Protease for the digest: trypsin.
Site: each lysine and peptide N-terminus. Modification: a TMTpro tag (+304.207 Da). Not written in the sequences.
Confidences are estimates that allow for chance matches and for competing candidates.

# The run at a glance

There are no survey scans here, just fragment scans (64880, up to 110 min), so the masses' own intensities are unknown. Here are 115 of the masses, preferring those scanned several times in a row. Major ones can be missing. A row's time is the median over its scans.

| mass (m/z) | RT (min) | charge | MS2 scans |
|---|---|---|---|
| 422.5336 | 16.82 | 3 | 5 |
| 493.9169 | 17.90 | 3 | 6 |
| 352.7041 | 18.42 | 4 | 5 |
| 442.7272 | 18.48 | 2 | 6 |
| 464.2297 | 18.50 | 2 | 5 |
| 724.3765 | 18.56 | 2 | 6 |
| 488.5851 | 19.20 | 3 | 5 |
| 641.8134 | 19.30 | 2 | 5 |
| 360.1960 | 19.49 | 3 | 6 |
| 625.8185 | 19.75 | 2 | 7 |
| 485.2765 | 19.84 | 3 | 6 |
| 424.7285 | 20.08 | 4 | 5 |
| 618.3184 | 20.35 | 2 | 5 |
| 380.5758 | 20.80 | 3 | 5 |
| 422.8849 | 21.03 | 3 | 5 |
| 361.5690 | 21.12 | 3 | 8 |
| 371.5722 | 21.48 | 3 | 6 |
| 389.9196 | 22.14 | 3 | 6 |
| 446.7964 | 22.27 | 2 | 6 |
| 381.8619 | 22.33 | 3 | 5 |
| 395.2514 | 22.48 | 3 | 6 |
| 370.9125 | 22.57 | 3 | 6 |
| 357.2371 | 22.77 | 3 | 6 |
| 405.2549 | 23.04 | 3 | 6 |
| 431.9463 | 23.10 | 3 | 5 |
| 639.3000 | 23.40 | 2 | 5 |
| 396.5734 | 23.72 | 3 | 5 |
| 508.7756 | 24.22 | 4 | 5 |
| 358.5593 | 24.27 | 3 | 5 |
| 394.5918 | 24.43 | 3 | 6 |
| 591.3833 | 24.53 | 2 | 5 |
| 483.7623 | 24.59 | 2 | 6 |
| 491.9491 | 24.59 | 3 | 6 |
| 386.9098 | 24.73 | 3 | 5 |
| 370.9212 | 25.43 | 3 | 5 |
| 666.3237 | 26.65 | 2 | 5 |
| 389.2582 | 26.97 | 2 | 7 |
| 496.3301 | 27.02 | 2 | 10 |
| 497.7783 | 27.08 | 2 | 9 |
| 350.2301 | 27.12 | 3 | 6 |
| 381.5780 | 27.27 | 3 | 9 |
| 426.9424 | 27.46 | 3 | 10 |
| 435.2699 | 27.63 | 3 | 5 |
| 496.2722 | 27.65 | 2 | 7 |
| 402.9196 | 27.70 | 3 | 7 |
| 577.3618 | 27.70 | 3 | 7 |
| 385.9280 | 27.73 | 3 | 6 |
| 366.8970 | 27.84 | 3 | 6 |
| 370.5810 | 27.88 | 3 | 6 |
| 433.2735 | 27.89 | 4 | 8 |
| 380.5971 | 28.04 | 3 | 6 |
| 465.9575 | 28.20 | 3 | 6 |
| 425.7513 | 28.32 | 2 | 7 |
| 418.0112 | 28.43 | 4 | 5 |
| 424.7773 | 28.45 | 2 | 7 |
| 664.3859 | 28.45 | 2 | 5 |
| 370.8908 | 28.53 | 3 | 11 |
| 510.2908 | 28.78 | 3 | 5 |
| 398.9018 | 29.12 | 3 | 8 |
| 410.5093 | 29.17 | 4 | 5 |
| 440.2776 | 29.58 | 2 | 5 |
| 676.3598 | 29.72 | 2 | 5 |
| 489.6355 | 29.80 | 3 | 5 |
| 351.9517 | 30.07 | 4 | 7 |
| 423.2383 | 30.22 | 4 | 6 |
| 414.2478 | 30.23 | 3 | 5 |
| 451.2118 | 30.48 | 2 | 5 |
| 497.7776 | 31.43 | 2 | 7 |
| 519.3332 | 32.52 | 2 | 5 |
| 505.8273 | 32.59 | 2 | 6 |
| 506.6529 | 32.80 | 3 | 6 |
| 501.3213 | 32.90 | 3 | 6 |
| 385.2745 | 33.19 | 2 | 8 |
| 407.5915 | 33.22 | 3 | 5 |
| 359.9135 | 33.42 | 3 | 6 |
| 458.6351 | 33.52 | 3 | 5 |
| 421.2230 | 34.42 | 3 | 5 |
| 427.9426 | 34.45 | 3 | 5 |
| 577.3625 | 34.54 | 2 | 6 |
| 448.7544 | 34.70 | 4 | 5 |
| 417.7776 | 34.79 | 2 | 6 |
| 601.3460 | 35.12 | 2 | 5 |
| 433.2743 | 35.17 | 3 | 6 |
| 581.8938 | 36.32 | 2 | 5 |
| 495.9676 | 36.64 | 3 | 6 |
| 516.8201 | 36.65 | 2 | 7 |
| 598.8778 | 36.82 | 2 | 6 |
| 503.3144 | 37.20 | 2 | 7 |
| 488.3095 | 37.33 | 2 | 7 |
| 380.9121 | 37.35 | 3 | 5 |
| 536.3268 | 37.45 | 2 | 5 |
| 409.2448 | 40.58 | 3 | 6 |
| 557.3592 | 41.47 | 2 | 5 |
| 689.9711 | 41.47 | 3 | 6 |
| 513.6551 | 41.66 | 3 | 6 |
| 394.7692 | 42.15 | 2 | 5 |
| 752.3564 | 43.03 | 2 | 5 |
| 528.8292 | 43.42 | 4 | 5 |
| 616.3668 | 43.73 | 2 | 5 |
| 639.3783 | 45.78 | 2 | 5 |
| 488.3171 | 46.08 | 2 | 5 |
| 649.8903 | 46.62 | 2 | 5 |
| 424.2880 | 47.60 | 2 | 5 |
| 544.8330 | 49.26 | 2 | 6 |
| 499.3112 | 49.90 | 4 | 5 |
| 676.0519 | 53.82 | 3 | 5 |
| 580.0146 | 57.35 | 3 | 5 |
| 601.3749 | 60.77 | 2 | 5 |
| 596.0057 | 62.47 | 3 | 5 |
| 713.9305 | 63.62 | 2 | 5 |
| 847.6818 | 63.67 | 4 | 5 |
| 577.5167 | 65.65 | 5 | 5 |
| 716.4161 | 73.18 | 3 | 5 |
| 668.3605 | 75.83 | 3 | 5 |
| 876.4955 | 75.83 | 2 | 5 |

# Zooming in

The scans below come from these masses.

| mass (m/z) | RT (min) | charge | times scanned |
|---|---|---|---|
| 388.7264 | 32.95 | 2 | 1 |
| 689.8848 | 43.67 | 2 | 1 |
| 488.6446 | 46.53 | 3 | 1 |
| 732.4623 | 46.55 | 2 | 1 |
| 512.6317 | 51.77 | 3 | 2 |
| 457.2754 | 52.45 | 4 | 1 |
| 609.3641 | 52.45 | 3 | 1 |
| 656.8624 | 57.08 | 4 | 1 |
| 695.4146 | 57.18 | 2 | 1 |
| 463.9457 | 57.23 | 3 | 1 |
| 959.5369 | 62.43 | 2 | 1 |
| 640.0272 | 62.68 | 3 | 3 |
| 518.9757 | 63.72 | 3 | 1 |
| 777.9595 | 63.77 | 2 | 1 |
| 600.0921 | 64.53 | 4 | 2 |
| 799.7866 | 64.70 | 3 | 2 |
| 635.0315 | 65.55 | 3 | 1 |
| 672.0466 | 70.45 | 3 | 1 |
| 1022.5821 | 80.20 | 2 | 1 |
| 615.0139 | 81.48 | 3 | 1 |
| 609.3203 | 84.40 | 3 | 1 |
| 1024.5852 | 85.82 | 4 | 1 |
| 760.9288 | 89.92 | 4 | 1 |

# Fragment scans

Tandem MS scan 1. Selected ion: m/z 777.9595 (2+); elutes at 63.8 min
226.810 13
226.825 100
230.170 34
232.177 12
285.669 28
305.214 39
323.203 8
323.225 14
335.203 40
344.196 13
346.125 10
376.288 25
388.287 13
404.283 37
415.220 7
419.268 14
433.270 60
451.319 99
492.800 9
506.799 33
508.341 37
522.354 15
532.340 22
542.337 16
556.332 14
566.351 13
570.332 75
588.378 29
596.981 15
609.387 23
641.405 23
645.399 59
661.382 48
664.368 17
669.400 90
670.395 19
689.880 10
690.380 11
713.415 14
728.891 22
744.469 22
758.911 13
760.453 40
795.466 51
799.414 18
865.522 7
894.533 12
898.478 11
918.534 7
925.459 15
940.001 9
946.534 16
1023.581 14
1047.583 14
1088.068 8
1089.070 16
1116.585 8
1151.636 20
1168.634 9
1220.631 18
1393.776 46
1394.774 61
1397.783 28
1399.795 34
Candidate: VQEVWTGK (confidence 99%)
Peak labels: 305.214 [cleaved tag], 376.288 [a1], 404.283 [b1], 451.319 [y1], 508.341 [y2], 532.340 [b2], 609.387 [y3], 661.382 [b3], 760.453 [b4], 795.466 [y4], 894.533 [y5], 918.534 [a5], 946.534 [b5], 1023.581 [y6], 1047.583 [b6], 1151.636 [y7]
Apparently also in the isolation window: QHVPVFVTDEMVGHK (3+), giving 570.332 [b2], 588.378 [y2], 645.399 [y3], 669.400 [b3], 744.469 [y4], 865.522 [b5], 1220.631 [y8]

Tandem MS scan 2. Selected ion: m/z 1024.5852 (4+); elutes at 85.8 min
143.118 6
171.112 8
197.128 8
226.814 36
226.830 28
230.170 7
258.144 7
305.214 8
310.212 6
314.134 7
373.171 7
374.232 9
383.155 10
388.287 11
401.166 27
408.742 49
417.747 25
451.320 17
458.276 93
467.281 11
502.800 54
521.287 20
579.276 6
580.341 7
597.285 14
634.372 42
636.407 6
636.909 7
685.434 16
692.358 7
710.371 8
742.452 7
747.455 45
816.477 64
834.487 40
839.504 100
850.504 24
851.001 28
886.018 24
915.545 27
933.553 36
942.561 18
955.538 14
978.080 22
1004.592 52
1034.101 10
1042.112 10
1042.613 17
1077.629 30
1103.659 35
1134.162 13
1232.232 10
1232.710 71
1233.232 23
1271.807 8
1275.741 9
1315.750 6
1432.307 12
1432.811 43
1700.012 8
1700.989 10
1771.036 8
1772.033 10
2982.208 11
Candidate: TDLISVAVEPTDSPVIAQALAGEEIKPGPHK (confidence 99%)
Peak labels: 143.118 [int VA-28], 171.112 [int VA], 197.128 [int PV], 258.144 [int SVA], 305.214 [cleaved tag], 310.212 [int PVI], 314.134 [int PTD], 401.166 [int PTDS], 451.320 [y1], 521.287 [b2], 580.341 [int PVIAQA], 597.285 [int PTDSPV], 634.372 [b3], 636.407 [y6(2+)], 636.909 [y6(2+) iso1], 685.434 [y3], 742.452 [y4], 747.455 [b4], 816.477 [b5-18], 834.487 [b5], 839.504 [y5], 850.504 [y10(2+)], 851.001 [y10(2+) iso1], 886.018 [y11(2+)], 915.545 [b6-18], 933.553 [b6], 942.561 [y12(2+)], 978.080 [y13(2+)], 1004.592 [b7], 1042.112 [y14(2+)], 1042.613 [y14(2+) iso1], 1077.629 [y15(2+)], 1103.659 [b8], 1134.162 [y16(2+)], 1232.232 [y18(2+)], 1232.710 [b9], 1271.807 [y6], 1275.741 [y19(2+)], 1432.307 [y22(2+)], 1700.012 [y10], 1771.036 [y11], 1772.033 [y11 iso1]

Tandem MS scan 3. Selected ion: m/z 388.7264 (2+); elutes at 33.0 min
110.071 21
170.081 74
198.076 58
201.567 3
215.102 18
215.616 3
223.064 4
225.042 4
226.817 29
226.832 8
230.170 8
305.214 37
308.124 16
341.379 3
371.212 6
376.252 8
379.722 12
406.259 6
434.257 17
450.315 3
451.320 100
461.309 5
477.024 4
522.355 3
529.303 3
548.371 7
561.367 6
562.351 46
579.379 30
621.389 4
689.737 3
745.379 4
Candidate: unassigned

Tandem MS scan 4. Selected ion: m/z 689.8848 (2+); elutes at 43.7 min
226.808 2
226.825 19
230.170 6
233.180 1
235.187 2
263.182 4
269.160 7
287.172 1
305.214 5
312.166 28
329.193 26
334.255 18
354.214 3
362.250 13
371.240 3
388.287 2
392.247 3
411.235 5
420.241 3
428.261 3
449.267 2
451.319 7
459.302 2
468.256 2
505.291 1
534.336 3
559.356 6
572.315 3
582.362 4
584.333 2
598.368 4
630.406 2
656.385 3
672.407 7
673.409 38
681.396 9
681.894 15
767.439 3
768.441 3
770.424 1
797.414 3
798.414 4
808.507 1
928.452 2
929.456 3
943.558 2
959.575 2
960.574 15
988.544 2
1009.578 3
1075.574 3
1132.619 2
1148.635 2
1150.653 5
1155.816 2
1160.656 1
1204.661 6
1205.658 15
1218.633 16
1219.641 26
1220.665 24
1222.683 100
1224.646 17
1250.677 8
Candidate: SGYGQMK (confidence 90%)
Peak labels: 305.214 [cleaved tag], 392.247 [b1], 449.267 [b2], 451.319 [y1], 582.362 [y2], 584.333 [a3], 767.439 [y4], 797.414 [b5], 928.452 [b6]

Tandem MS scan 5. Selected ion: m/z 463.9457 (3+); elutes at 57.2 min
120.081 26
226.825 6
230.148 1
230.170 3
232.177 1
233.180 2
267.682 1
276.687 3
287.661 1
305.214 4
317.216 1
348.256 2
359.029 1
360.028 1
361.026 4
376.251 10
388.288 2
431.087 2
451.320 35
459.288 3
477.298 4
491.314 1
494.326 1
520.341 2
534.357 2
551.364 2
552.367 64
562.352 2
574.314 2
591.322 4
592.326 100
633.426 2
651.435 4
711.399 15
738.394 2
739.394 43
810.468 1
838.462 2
Candidate: ATDFVTK (confidence 99%)
Peak labels: 120.081 [Imm-F], 267.682 [y2-18(2+)], 276.687 [y2(2+)], 305.214 [cleaved tag], 317.216 [y3-18(2+)], 348.256 [a1], 376.251 [b1], 451.320 [y1], 459.288 [b2-18], 477.298 [b2], 534.357 [y2-18], 552.367 [y2], 574.314 [b3-18], 592.326 [b3], 633.426 [y3-18], 651.435 [y3], 711.399 [a4], 739.394 [b4], 810.468 [a5], 838.462 [b5]

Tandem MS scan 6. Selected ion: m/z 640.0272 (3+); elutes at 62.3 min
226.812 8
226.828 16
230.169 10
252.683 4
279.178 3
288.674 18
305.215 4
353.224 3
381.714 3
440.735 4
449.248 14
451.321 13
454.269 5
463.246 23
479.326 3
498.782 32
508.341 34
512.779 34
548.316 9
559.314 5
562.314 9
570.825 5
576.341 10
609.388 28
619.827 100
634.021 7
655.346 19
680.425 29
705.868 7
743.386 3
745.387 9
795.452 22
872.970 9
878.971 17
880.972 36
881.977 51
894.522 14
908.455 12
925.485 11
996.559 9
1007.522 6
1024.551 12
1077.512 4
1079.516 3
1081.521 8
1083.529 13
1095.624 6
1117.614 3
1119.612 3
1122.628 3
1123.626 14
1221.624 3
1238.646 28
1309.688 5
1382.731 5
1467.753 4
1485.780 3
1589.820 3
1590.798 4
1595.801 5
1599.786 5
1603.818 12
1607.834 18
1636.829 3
Candidate: RDWYVVDATGK (confidence 99%)
Peak labels: 288.674 [b2(2+)], 305.215 [cleaved tag], 381.714 [b3(2+)], 451.321 [y1], 463.246 [b4(2+)], 508.341 [y2], 512.779 [b5(2+)], 559.314 [b2-17], 562.314 [b6(2+)], 576.341 [b2], 609.388 [y3], 619.827 [b7(2+)], 634.021 [parent-18(3+)], 655.346 [b8(2+)], 680.425 [y4], 705.868 [b9(2+)], 745.387 [b3-17], 795.452 [y5], 894.522 [y6], 908.455 [b4-17], 925.485 [b4], 996.559 [a5], 1007.522 [b5-17], 1024.551 [b5], 1095.624 [a6], 1123.626 [b6], 1221.624 [b7-17], 1238.646 [b7], 1309.688 [b8], 1467.753 [b10]

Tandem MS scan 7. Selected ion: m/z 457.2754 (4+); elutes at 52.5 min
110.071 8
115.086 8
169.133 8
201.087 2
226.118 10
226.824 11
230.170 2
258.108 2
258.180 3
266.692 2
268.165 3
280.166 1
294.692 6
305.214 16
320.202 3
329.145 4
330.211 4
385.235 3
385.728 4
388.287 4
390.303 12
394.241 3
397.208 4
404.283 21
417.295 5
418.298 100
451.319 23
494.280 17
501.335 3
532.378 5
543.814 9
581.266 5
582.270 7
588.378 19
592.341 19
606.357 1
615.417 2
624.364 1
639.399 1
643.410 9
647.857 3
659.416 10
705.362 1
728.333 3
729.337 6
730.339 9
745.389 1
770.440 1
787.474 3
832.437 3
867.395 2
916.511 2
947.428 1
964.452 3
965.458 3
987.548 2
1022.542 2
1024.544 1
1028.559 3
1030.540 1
Candidate: LPQPVAEQAHK (confidence 99%)
Peak labels: 110.071 [Imm-H], 201.087 [int AE], 226.118 [int PQ], 258.108 [int EQ], 268.165 [int PVA], 294.692 [y2(2+)], 305.214 [cleaved tag], 329.145 [int AEQ], 330.211 [y3(2+)], 385.728 [y4-17(2+)], 390.303 [a1], 394.241 [y4(2+)], 397.208 [int PVAE], 418.298 [b1], 451.319 [y1], 494.280 [y6(2+)], 543.814 [y7(2+)], 588.378 [y2], 592.341 [y8(2+)], 615.417 [a3], 643.410 [b3], 647.857 [y9-17(2+)], 659.416 [y3], 770.440 [y4-17], 787.474 [y4], 916.511 [y5], 987.548 [y6]

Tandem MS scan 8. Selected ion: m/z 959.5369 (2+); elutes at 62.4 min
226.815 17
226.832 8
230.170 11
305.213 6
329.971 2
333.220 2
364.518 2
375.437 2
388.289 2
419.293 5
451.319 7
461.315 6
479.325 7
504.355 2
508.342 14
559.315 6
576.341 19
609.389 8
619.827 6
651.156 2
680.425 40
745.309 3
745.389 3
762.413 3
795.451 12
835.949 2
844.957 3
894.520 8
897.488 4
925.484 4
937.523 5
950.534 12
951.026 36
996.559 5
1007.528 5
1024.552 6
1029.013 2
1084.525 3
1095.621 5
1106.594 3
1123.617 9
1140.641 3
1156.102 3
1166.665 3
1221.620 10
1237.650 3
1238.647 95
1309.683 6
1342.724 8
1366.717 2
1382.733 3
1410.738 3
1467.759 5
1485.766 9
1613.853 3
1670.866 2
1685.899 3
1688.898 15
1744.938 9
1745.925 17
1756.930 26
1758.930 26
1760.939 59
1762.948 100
Same neutral mass as scan 6, in a different charge state and at about the same time. The peaks in common include scan 6's b8, b10, y1, y2, y3, y4, y5 and y6.
Candidate: RDWYVVDATGK (confidence 99%)
Peak labels: 305.213 [cleaved tag], 451.319 [y1], 461.315 [b1], 508.342 [y2], 559.315 [b2-17], 576.341 [b2], 609.389 [y3], 619.827 [b7(2+)], 680.425 [y4], 745.389 [b3-17], 795.451 [y5], 894.520 [y6], 897.488 [a4], 925.484 [b4], 950.534 [parent-18(2+)], 951.026 [parent-17(2+)], 996.559 [a5], 1007.528 [b5-17], 1024.552 [b5], 1095.621 [a6], 1106.594 [b6-17], 1123.617 [b6], 1221.620 [b7-17], 1238.647 [b7], 1309.683 [b8], 1342.724 [y9], 1382.733 [a9], 1410.738 [b9], 1467.759 [b10]

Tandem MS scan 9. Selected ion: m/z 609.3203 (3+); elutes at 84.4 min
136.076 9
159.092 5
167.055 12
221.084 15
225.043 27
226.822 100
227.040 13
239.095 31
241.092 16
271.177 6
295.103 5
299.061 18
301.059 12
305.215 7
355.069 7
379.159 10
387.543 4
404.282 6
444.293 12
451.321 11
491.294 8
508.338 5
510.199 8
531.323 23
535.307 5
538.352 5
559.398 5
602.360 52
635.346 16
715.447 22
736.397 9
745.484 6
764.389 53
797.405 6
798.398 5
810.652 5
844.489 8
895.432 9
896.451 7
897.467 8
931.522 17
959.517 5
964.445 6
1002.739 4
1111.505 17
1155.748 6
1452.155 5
Candidate: WSGEMSEIASGVLR (confidence 99%)
Peak labels: 159.092 [Imm-W], 271.177 [y2-17], 305.215 [cleaved tag], 444.293 [y4], 491.294 [b1], 531.323 [y5], 602.360 [y6], 635.346 [b3], 715.447 [y7], 736.397 [a4], 764.389 [b4], 844.489 [y8], 895.432 [b5], 931.522 [y9], 964.445 [b6-18], 1111.505 [b7]

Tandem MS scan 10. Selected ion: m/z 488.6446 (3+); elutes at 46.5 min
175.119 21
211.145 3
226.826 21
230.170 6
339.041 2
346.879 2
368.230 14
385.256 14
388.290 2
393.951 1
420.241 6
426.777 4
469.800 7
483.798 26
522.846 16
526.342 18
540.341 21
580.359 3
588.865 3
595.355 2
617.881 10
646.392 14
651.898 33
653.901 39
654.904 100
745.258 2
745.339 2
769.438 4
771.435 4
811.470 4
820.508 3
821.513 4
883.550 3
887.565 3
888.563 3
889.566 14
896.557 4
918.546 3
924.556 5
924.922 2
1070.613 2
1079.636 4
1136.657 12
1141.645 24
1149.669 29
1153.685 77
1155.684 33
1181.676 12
Candidate: DKNIPIR (confidence 99%)
Peak labels: 175.119 [y1], 368.230 [y3-17], 385.256 [y3], 420.241 [b1], 426.777 [b2(2+)], 483.798 [b3(2+)], 522.846 [y6(2+)], 540.341 [b4(2+)], 588.865 [b5(2+)], 595.355 [y5-17]

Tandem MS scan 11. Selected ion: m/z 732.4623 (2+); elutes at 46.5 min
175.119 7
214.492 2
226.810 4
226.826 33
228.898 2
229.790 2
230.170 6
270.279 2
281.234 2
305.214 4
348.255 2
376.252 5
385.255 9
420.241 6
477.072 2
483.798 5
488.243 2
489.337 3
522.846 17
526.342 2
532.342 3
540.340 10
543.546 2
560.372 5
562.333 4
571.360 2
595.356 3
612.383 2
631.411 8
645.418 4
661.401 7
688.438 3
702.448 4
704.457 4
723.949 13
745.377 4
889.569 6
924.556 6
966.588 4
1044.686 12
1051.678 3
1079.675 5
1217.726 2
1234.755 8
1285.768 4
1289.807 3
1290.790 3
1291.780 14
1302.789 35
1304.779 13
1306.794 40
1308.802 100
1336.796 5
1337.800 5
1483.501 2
The same neutral mass as scan 10, in a different charge state and at about the same time. Shared peaks include that scan's b1, b4(2+), y1, y3 and y6(2+).
Candidate: DKNIPIR (confidence 98%)
Peak labels: 175.119 [y1], 305.214 [cleaved tag], 385.255 [y3], 420.241 [b1], 522.846 [y6(2+)], 540.340 [b4(2+)], 595.356 [y5-17], 612.383 [y5], 723.949 [parent-17(2+)], 966.588 [b3], 1044.686 [y6], 1051.678 [a4], 1079.675 [b4], 1289.807 [b6]

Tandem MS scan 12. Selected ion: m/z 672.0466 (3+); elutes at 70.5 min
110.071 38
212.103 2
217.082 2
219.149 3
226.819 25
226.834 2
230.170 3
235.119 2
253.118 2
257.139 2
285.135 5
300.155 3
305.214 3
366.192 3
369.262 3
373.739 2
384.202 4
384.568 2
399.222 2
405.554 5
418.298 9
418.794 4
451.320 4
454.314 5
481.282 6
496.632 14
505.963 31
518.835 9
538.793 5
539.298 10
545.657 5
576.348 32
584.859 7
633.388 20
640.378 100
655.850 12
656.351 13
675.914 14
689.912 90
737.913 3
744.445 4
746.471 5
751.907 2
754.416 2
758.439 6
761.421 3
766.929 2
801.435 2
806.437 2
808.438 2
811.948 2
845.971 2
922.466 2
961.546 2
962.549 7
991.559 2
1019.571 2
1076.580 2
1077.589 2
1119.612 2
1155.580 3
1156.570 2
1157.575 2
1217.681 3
Candidate: KVAEDQVHFVSF (confidence 90%)
Peak labels: 110.071 [Imm-H], 253.118 [y2], 257.139 [int HF-28], 285.135 [int HF], 300.155 [int VAE], 305.214 [cleaved tag], 369.262 [b1(2+)], 384.202 [int VHF], 418.794 [b2(2+)], 454.314 [b3(2+)], 518.835 [b4(2+)], 576.348 [b5(2+)], 640.378 [b6(2+)], 689.912 [b7(2+)], 758.439 [b8(2+)]

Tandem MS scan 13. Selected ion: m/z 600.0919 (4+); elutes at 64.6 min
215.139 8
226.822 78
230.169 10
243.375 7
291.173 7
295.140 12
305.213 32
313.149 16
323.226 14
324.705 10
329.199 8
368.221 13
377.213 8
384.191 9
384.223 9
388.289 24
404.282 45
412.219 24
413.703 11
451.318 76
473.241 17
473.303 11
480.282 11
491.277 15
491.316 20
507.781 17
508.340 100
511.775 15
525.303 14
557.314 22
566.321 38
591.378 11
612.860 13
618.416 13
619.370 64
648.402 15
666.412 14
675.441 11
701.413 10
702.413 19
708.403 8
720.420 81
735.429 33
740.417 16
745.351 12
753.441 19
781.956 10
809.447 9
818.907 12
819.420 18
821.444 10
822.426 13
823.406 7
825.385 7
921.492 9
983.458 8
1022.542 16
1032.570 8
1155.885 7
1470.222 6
Candidate: VSQTPTNVLITGESGTGK (confidence 99%)
Peak labels: 215.139 [int IT], 295.140 [int PTN-18], 305.213 [cleaved tag], 313.149 [int PTN], 324.705 [y4-18(2+)], 368.221 [y5-18(2+)], 404.282 [b1], 412.219 [int PTNV], 451.318 [y1], 473.303 [b2-18], 491.316 [b2], 508.340 [y2], 511.775 [y8-18(2+)], 525.303 [int PTNVL], 591.378 [a3], 619.370 [b3], 648.402 [y4-18], 666.412 [y4], 702.413 [b4-18], 720.420 [b4], 735.429 [y5-18], 740.417 [y12(2+)], 753.441 [y5], 921.492 [y7-18], 1022.542 [y8-18], 1032.570 [b7]

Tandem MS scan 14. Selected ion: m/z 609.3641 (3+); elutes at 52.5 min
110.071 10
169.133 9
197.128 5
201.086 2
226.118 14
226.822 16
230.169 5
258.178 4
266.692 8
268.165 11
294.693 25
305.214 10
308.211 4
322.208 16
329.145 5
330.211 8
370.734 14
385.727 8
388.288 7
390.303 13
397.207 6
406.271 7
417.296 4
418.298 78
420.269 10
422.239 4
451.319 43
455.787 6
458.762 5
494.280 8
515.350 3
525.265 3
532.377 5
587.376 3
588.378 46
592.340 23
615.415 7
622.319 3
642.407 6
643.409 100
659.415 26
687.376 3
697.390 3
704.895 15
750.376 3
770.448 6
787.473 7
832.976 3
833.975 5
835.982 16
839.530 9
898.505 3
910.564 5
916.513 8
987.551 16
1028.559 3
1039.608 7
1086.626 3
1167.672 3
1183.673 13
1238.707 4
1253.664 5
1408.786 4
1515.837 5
Same neutral mass as scan 7, at another charge and at about the same time. Shared peaks include scan 7's y2(2+), y3, y3(2+), y4, y5, y6, y6(2+) and y8(2+).
Candidate: LPQPVAEQAHK (confidence 99%)
Peak labels: 110.071 [Imm-H], 169.133 [int PV-28], 197.128 [int PV], 201.086 [int AE], 226.118 [int PQ], 268.165 [int PVA], 294.693 [y2(2+)], 305.214 [cleaved tag], 329.145 [int AEQ], 330.211 [y3(2+)], 385.727 [y4-17(2+)], 390.303 [a1], 397.207 [int PVAE], 418.298 [b1], 422.239 [int PQPV], 451.319 [y1], 458.762 [y5(2+)], 494.280 [y6(2+)], 515.350 [b2], 525.265 [int PVAEQ], 588.378 [y2], 592.340 [y8(2+)], 615.415 [a3], 622.319 [int PQPVAE], 643.409 [b3], 659.415 [y3], 704.895 [y10(2+)], 770.448 [y4-17], 787.473 [y4], 839.530 [b5], 898.505 [y5-18], 910.564 [b6], 916.513 [y5], 987.551 [y6], 1039.608 [b7], 1086.626 [y7], 1167.672 [b8], 1183.673 [y8], 1238.707 [b9], 1408.786 [y10]

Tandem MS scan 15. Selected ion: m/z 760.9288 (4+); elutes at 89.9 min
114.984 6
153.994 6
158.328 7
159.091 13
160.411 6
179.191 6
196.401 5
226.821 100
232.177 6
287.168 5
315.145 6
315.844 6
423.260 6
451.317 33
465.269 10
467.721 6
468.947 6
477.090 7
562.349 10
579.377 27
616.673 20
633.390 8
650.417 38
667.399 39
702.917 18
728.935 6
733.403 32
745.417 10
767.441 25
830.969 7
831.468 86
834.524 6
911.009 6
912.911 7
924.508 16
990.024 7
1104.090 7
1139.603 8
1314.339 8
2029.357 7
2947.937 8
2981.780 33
Candidate: EIADPAKAEQWMLDALAQK (confidence 50%); alternatively EIADPAKAEQWMIDALAQK (confidence 50%)
Mass alone cannot separate the I and L versions.
Peak labels under the best match: 159.091 [Imm-W], 315.145 [int QW], 451.317 [y1], 562.349 [y2-17], 579.377 [y2], 633.390 [y3-17], 650.417 [y3], 667.399 [b7(2+)], 702.917 [b8(2+)], 733.403 [b4], 745.417 [y10-18(2+)], 767.441 [b9(2+)], 831.468 [b10(2+)], 834.524 [y5], 924.508 [b11(2+)], 990.024 [b12(2+)], 1104.090 [b14(2+)], 1139.603 [b15(2+)]

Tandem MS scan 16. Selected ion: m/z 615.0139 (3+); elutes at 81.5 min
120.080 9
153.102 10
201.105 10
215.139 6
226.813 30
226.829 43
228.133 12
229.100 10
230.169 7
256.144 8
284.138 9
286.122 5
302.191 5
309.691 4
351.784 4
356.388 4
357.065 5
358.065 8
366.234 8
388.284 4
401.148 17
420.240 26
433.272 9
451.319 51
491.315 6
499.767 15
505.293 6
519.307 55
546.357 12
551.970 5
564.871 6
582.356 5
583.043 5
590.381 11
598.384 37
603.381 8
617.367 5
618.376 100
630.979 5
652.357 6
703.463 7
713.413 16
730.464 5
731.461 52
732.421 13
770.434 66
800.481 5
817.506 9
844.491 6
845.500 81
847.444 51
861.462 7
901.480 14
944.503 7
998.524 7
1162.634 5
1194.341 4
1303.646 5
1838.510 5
Candidate: DVVLNPMGDFK (confidence 99%)
Peak labels: 120.080 [Imm-F], 201.105 [int PM-28], 228.133 [int LN], 229.100 [int PM], 286.122 [int PMG], 401.148 [int PMGD], 420.240 [b1], 451.319 [y1], 491.315 [a2], 499.767 [y6(2+)], 519.307 [b2], 590.381 [a3], 598.384 [y2], 618.376 [b3], 703.463 [a4], 713.413 [y3], 731.461 [b4], 770.434 [y4], 817.506 [a5], 845.500 [b5], 901.480 [y5], 998.524 [y6]

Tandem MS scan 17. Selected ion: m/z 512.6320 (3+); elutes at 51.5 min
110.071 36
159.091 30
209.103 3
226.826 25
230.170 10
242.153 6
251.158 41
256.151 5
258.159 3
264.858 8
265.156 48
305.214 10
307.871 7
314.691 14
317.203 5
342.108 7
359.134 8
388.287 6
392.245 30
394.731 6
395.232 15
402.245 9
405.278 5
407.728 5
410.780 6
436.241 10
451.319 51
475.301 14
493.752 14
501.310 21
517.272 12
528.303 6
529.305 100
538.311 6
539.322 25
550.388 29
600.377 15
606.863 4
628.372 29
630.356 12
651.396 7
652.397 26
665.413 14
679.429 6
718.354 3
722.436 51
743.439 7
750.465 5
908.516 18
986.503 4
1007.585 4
Candidate: SHVWGN[Deamidated]VK (confidence 99%)
Peak labels: 110.071 [Imm-H], 159.091 [Imm-W], 256.151 [b2-18(2+)], 265.156 [b2(2+)], 305.214 [cleaved tag], 314.691 [b3(2+)], 359.134 [int WGN[Deamidated]], 392.245 [b1], 407.728 [b4(2+)], 436.241 [b5(2+)], 451.319 [y1], 493.752 [b6(2+)], 501.310 [a2], 529.305 [b2], 550.388 [y2], 600.377 [a3], 628.372 [b3], 665.413 [y3], 722.436 [y4], 908.516 [y5], 986.503 [b6], 1007.585 [y6]

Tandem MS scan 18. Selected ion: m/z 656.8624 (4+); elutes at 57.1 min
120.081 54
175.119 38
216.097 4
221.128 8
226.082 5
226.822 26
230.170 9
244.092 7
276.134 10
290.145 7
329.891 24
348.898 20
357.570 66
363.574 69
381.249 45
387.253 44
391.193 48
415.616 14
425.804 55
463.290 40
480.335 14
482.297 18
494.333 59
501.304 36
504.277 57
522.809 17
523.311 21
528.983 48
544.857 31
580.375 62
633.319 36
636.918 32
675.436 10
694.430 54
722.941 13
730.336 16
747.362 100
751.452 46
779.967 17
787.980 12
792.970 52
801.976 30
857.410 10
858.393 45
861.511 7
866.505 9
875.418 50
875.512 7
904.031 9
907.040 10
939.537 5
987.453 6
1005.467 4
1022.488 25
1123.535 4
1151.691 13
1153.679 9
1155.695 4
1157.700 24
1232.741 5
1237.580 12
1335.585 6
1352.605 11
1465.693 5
Candidate: IKHTAIDGGTFQNEITDR (confidence 99%)
Peak labels: 120.081 [Imm-F], 175.119 [y1], 216.097 [int GGT], 226.082 [int NE-18], 244.092 [int NE], 276.134 [int FQ], 290.145 [y2], 329.891 [b3(3+)], 363.574 [b4(3+)], 387.253 [b5(3+)], 391.193 [y3], 425.804 [b2(2+)], 463.290 [b7(3+)], 482.297 [b8(3+)], 494.333 [b3(2+)], 501.304 [b9(3+)], 504.277 [y4], 544.857 [b4(2+)], 580.375 [b5(2+)], 633.319 [y5], 636.918 [b6(2+)], 694.430 [b7(2+)], 722.941 [b8(2+)], 730.336 [y6-17], 747.362 [y6], 751.452 [b9(2+)], 792.970 [b10-18(2+)], 801.976 [b10(2+)], 857.410 [y7-18], 858.393 [y7-17], 866.505 [b11-18(2+)], 875.418 [y7], 875.512 [b11(2+)], 939.537 [b12(2+)], 1005.467 [y8-17], 1022.488 [y8], 1123.535 [y9], 1237.580 [y11], 1335.585 [y12-17], 1352.605 [y12], 1465.693 [y13]

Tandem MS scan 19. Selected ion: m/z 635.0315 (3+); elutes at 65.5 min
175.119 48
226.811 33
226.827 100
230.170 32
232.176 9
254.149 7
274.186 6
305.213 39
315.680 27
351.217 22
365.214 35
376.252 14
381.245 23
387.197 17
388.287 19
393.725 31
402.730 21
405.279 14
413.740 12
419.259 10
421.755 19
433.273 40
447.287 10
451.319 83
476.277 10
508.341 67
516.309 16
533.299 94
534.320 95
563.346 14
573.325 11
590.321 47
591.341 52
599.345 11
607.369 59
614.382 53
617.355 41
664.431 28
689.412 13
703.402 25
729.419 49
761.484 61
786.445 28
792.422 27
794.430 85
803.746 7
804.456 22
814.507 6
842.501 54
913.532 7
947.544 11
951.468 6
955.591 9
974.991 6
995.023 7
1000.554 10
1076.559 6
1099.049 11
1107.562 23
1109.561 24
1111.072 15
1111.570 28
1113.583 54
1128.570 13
Candidate: GNNLTVSADLYK (confidence 98%)
Peak labels: 305.213 [cleaved tag], 421.755 [y4(2+)], 451.319 [y1], 476.277 [b2], 590.321 [b3], 614.382 [y2], 703.402 [b4], 786.445 [b5-18], 804.456 [b5], 842.501 [y4], 913.532 [y5], 1000.554 [y6]
Apparently also in the isolation window: NNPVLIGEPGVGK (3+), giving 508.341 [y2], 533.299 [b2], 664.431 [y4], 729.419 [b4], 761.484 [y5], 947.544 [y7], 955.591 [b6]

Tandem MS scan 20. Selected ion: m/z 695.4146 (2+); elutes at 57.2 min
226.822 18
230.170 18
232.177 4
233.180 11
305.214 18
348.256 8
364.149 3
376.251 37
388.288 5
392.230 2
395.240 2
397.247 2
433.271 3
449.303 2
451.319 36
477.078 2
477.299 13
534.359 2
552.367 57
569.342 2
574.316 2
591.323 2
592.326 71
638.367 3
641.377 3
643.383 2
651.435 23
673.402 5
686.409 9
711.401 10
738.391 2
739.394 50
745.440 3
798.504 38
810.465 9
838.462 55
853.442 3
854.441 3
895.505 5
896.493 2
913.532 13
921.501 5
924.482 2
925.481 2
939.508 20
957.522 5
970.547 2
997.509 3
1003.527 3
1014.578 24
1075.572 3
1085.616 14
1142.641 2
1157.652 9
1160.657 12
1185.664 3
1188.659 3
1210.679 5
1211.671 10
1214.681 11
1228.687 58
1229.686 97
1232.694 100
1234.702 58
Same neutral mass as scan 5, in a different charge state and at about the same time. Recurring here: scan 5's b1, b2, b3, b4, b5, y1, y2 and y3.
Candidate: ATDFVTK (confidence 99%)
Peak labels: 305.214 [cleaved tag], 348.256 [a1], 364.149 [int TDF], 376.251 [b1], 449.303 [a2], 451.319 [y1], 477.299 [b2], 534.359 [y2-18], 552.367 [y2], 574.316 [b3-18], 592.326 [b3], 651.435 [y3], 686.409 [parent-18(2+)], 711.401 [a4], 739.394 [b4], 798.504 [y4], 810.465 [a5], 838.462 [b5], 913.532 [y5], 921.501 [b6-18], 939.508 [b6], 1014.578 [y6]

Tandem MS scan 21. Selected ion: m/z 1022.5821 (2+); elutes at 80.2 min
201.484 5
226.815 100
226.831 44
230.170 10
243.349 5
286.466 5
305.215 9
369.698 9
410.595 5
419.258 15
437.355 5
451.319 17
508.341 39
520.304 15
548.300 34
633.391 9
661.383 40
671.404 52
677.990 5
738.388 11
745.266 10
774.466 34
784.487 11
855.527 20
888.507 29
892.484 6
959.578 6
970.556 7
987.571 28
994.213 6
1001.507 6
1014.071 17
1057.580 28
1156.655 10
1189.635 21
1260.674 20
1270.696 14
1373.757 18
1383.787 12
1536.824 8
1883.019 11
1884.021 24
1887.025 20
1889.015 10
Candidate: NEILNVSDAIYGK (confidence 99%)
Peak labels: 305.215 [cleaved tag], 419.258 [b1], 451.319 [y1], 508.341 [y2], 520.304 [a2], 548.300 [b2], 633.391 [a3], 661.383 [b3], 671.404 [y3], 774.466 [b4], 784.487 [y4], 855.527 [y5], 888.507 [b5], 959.578 [a6], 970.556 [y6], 987.571 [b6], 1014.071 [parent-17(2+)], 1057.580 [y7], 1156.655 [y8], 1189.635 [b8], 1260.674 [b9], 1270.696 [y9], 1373.757 [b10], 1383.787 [y10], 1536.824 [b11]

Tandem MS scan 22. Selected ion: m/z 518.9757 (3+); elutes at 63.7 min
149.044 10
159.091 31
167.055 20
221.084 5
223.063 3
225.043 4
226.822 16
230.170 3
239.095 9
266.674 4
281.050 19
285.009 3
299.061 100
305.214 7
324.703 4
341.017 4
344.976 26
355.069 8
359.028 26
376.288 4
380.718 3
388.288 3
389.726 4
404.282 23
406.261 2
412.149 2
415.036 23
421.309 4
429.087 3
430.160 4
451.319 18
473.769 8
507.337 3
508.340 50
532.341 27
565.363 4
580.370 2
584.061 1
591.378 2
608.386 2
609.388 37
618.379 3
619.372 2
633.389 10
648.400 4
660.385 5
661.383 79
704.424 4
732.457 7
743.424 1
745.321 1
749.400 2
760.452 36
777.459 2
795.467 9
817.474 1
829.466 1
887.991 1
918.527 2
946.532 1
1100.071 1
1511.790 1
The same neutral mass as scan 1, at another charge and at about the same time. The peaks in common include scan 1's b2, b3, b4, b5, y1, y2, y3 and y4.
Candidate: VQEVWTGK (confidence 99%)
Peak labels: 159.091 [Imm-W], 305.214 [cleaved tag], 376.288 [a1], 389.726 [y4-17(2+)], 404.282 [b1], 451.319 [y1], 508.340 [y2], 532.341 [b2], 591.378 [y3-18], 609.388 [y3], 633.389 [a3], 661.383 [b3], 732.457 [a4], 743.424 [b4-17], 760.452 [b4], 777.459 [y4-18], 795.467 [y4], 946.532 [b5]

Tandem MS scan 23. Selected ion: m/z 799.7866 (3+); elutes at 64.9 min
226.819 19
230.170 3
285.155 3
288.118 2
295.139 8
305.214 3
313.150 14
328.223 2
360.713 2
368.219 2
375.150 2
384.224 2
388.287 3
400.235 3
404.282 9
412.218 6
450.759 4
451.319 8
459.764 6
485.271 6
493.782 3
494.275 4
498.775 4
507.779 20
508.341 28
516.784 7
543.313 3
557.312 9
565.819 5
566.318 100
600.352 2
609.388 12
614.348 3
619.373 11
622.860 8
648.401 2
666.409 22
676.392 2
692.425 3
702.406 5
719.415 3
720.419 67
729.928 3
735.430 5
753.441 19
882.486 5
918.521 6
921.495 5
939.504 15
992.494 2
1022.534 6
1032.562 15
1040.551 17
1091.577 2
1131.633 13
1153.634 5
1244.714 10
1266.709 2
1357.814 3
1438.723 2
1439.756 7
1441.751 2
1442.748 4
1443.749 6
Same neutral mass as scan 13, at another charge and at about the same time. The peaks in common include scan 13's b1, b3, b4, b7, y1, y2, y4 and y5.
Candidate: VSQTPTNVLITGESGTGK (confidence 99%)
Peak labels: 288.118 [int TGE], 295.139 [int PTN-18], 305.214 [cleaved tag], 313.150 [int PTN], 328.223 [int LIT], 368.219 [y5-18(2+)], 375.150 [int TGES], 404.282 [b1], 412.218 [int PTNV], 451.319 [y1], 508.341 [y2], 609.388 [y3], 619.373 [b3], 648.401 [y4-18], 666.409 [y4], 692.425 [a4], 702.406 [b4-18], 720.419 [b4], 735.430 [y5-18], 753.441 [y5], 882.486 [y6], 918.521 [b6], 921.495 [y7-18], 939.504 [y7], 1022.534 [y8-18], 1032.562 [b7], 1040.551 [y8], 1131.633 [b8], 1153.634 [y9], 1244.714 [b9], 1266.709 [y10]

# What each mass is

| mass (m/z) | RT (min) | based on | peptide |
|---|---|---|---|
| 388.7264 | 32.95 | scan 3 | not assigned |
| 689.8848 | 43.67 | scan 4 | SGYGQMK |
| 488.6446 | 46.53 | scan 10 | DKNIPIR |
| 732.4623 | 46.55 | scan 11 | DKNIPIR |
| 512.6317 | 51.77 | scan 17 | SHVWGN[Deamidated]VK |
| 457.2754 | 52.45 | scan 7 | LPQPVAEQAHK |
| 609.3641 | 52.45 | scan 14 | LPQPVAEQAHK |
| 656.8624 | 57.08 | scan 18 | IKHTAIDGGTFQNEITDR |
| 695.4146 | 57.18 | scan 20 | ATDFVTK |
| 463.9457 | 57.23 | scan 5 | ATDFVTK |
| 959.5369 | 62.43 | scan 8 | RDWYVVDATGK |
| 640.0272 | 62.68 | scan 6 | RDWYVVDATGK |
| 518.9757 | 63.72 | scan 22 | VQEVWTGK |
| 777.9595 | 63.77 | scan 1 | VQEVWTGK |
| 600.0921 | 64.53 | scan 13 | VSQTPTNVLITGESGTGK |
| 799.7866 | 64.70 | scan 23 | VSQTPTNVLITGESGTGK |
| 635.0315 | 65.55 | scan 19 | GNNLTVSADLYK |
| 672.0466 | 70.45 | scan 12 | KVAEDQVHFVSF |
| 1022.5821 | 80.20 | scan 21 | NEILNVSDAIYGK |
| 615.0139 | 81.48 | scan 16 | DVVLNPMGDFK |
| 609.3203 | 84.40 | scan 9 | WSGEMSEIASGVLR |
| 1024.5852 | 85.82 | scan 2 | TDLISVAVEPTDSPVIAQALAGEEIKPGPHK |
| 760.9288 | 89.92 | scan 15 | EIADPAKAEQWMLDALAQK (I or L uncertain) |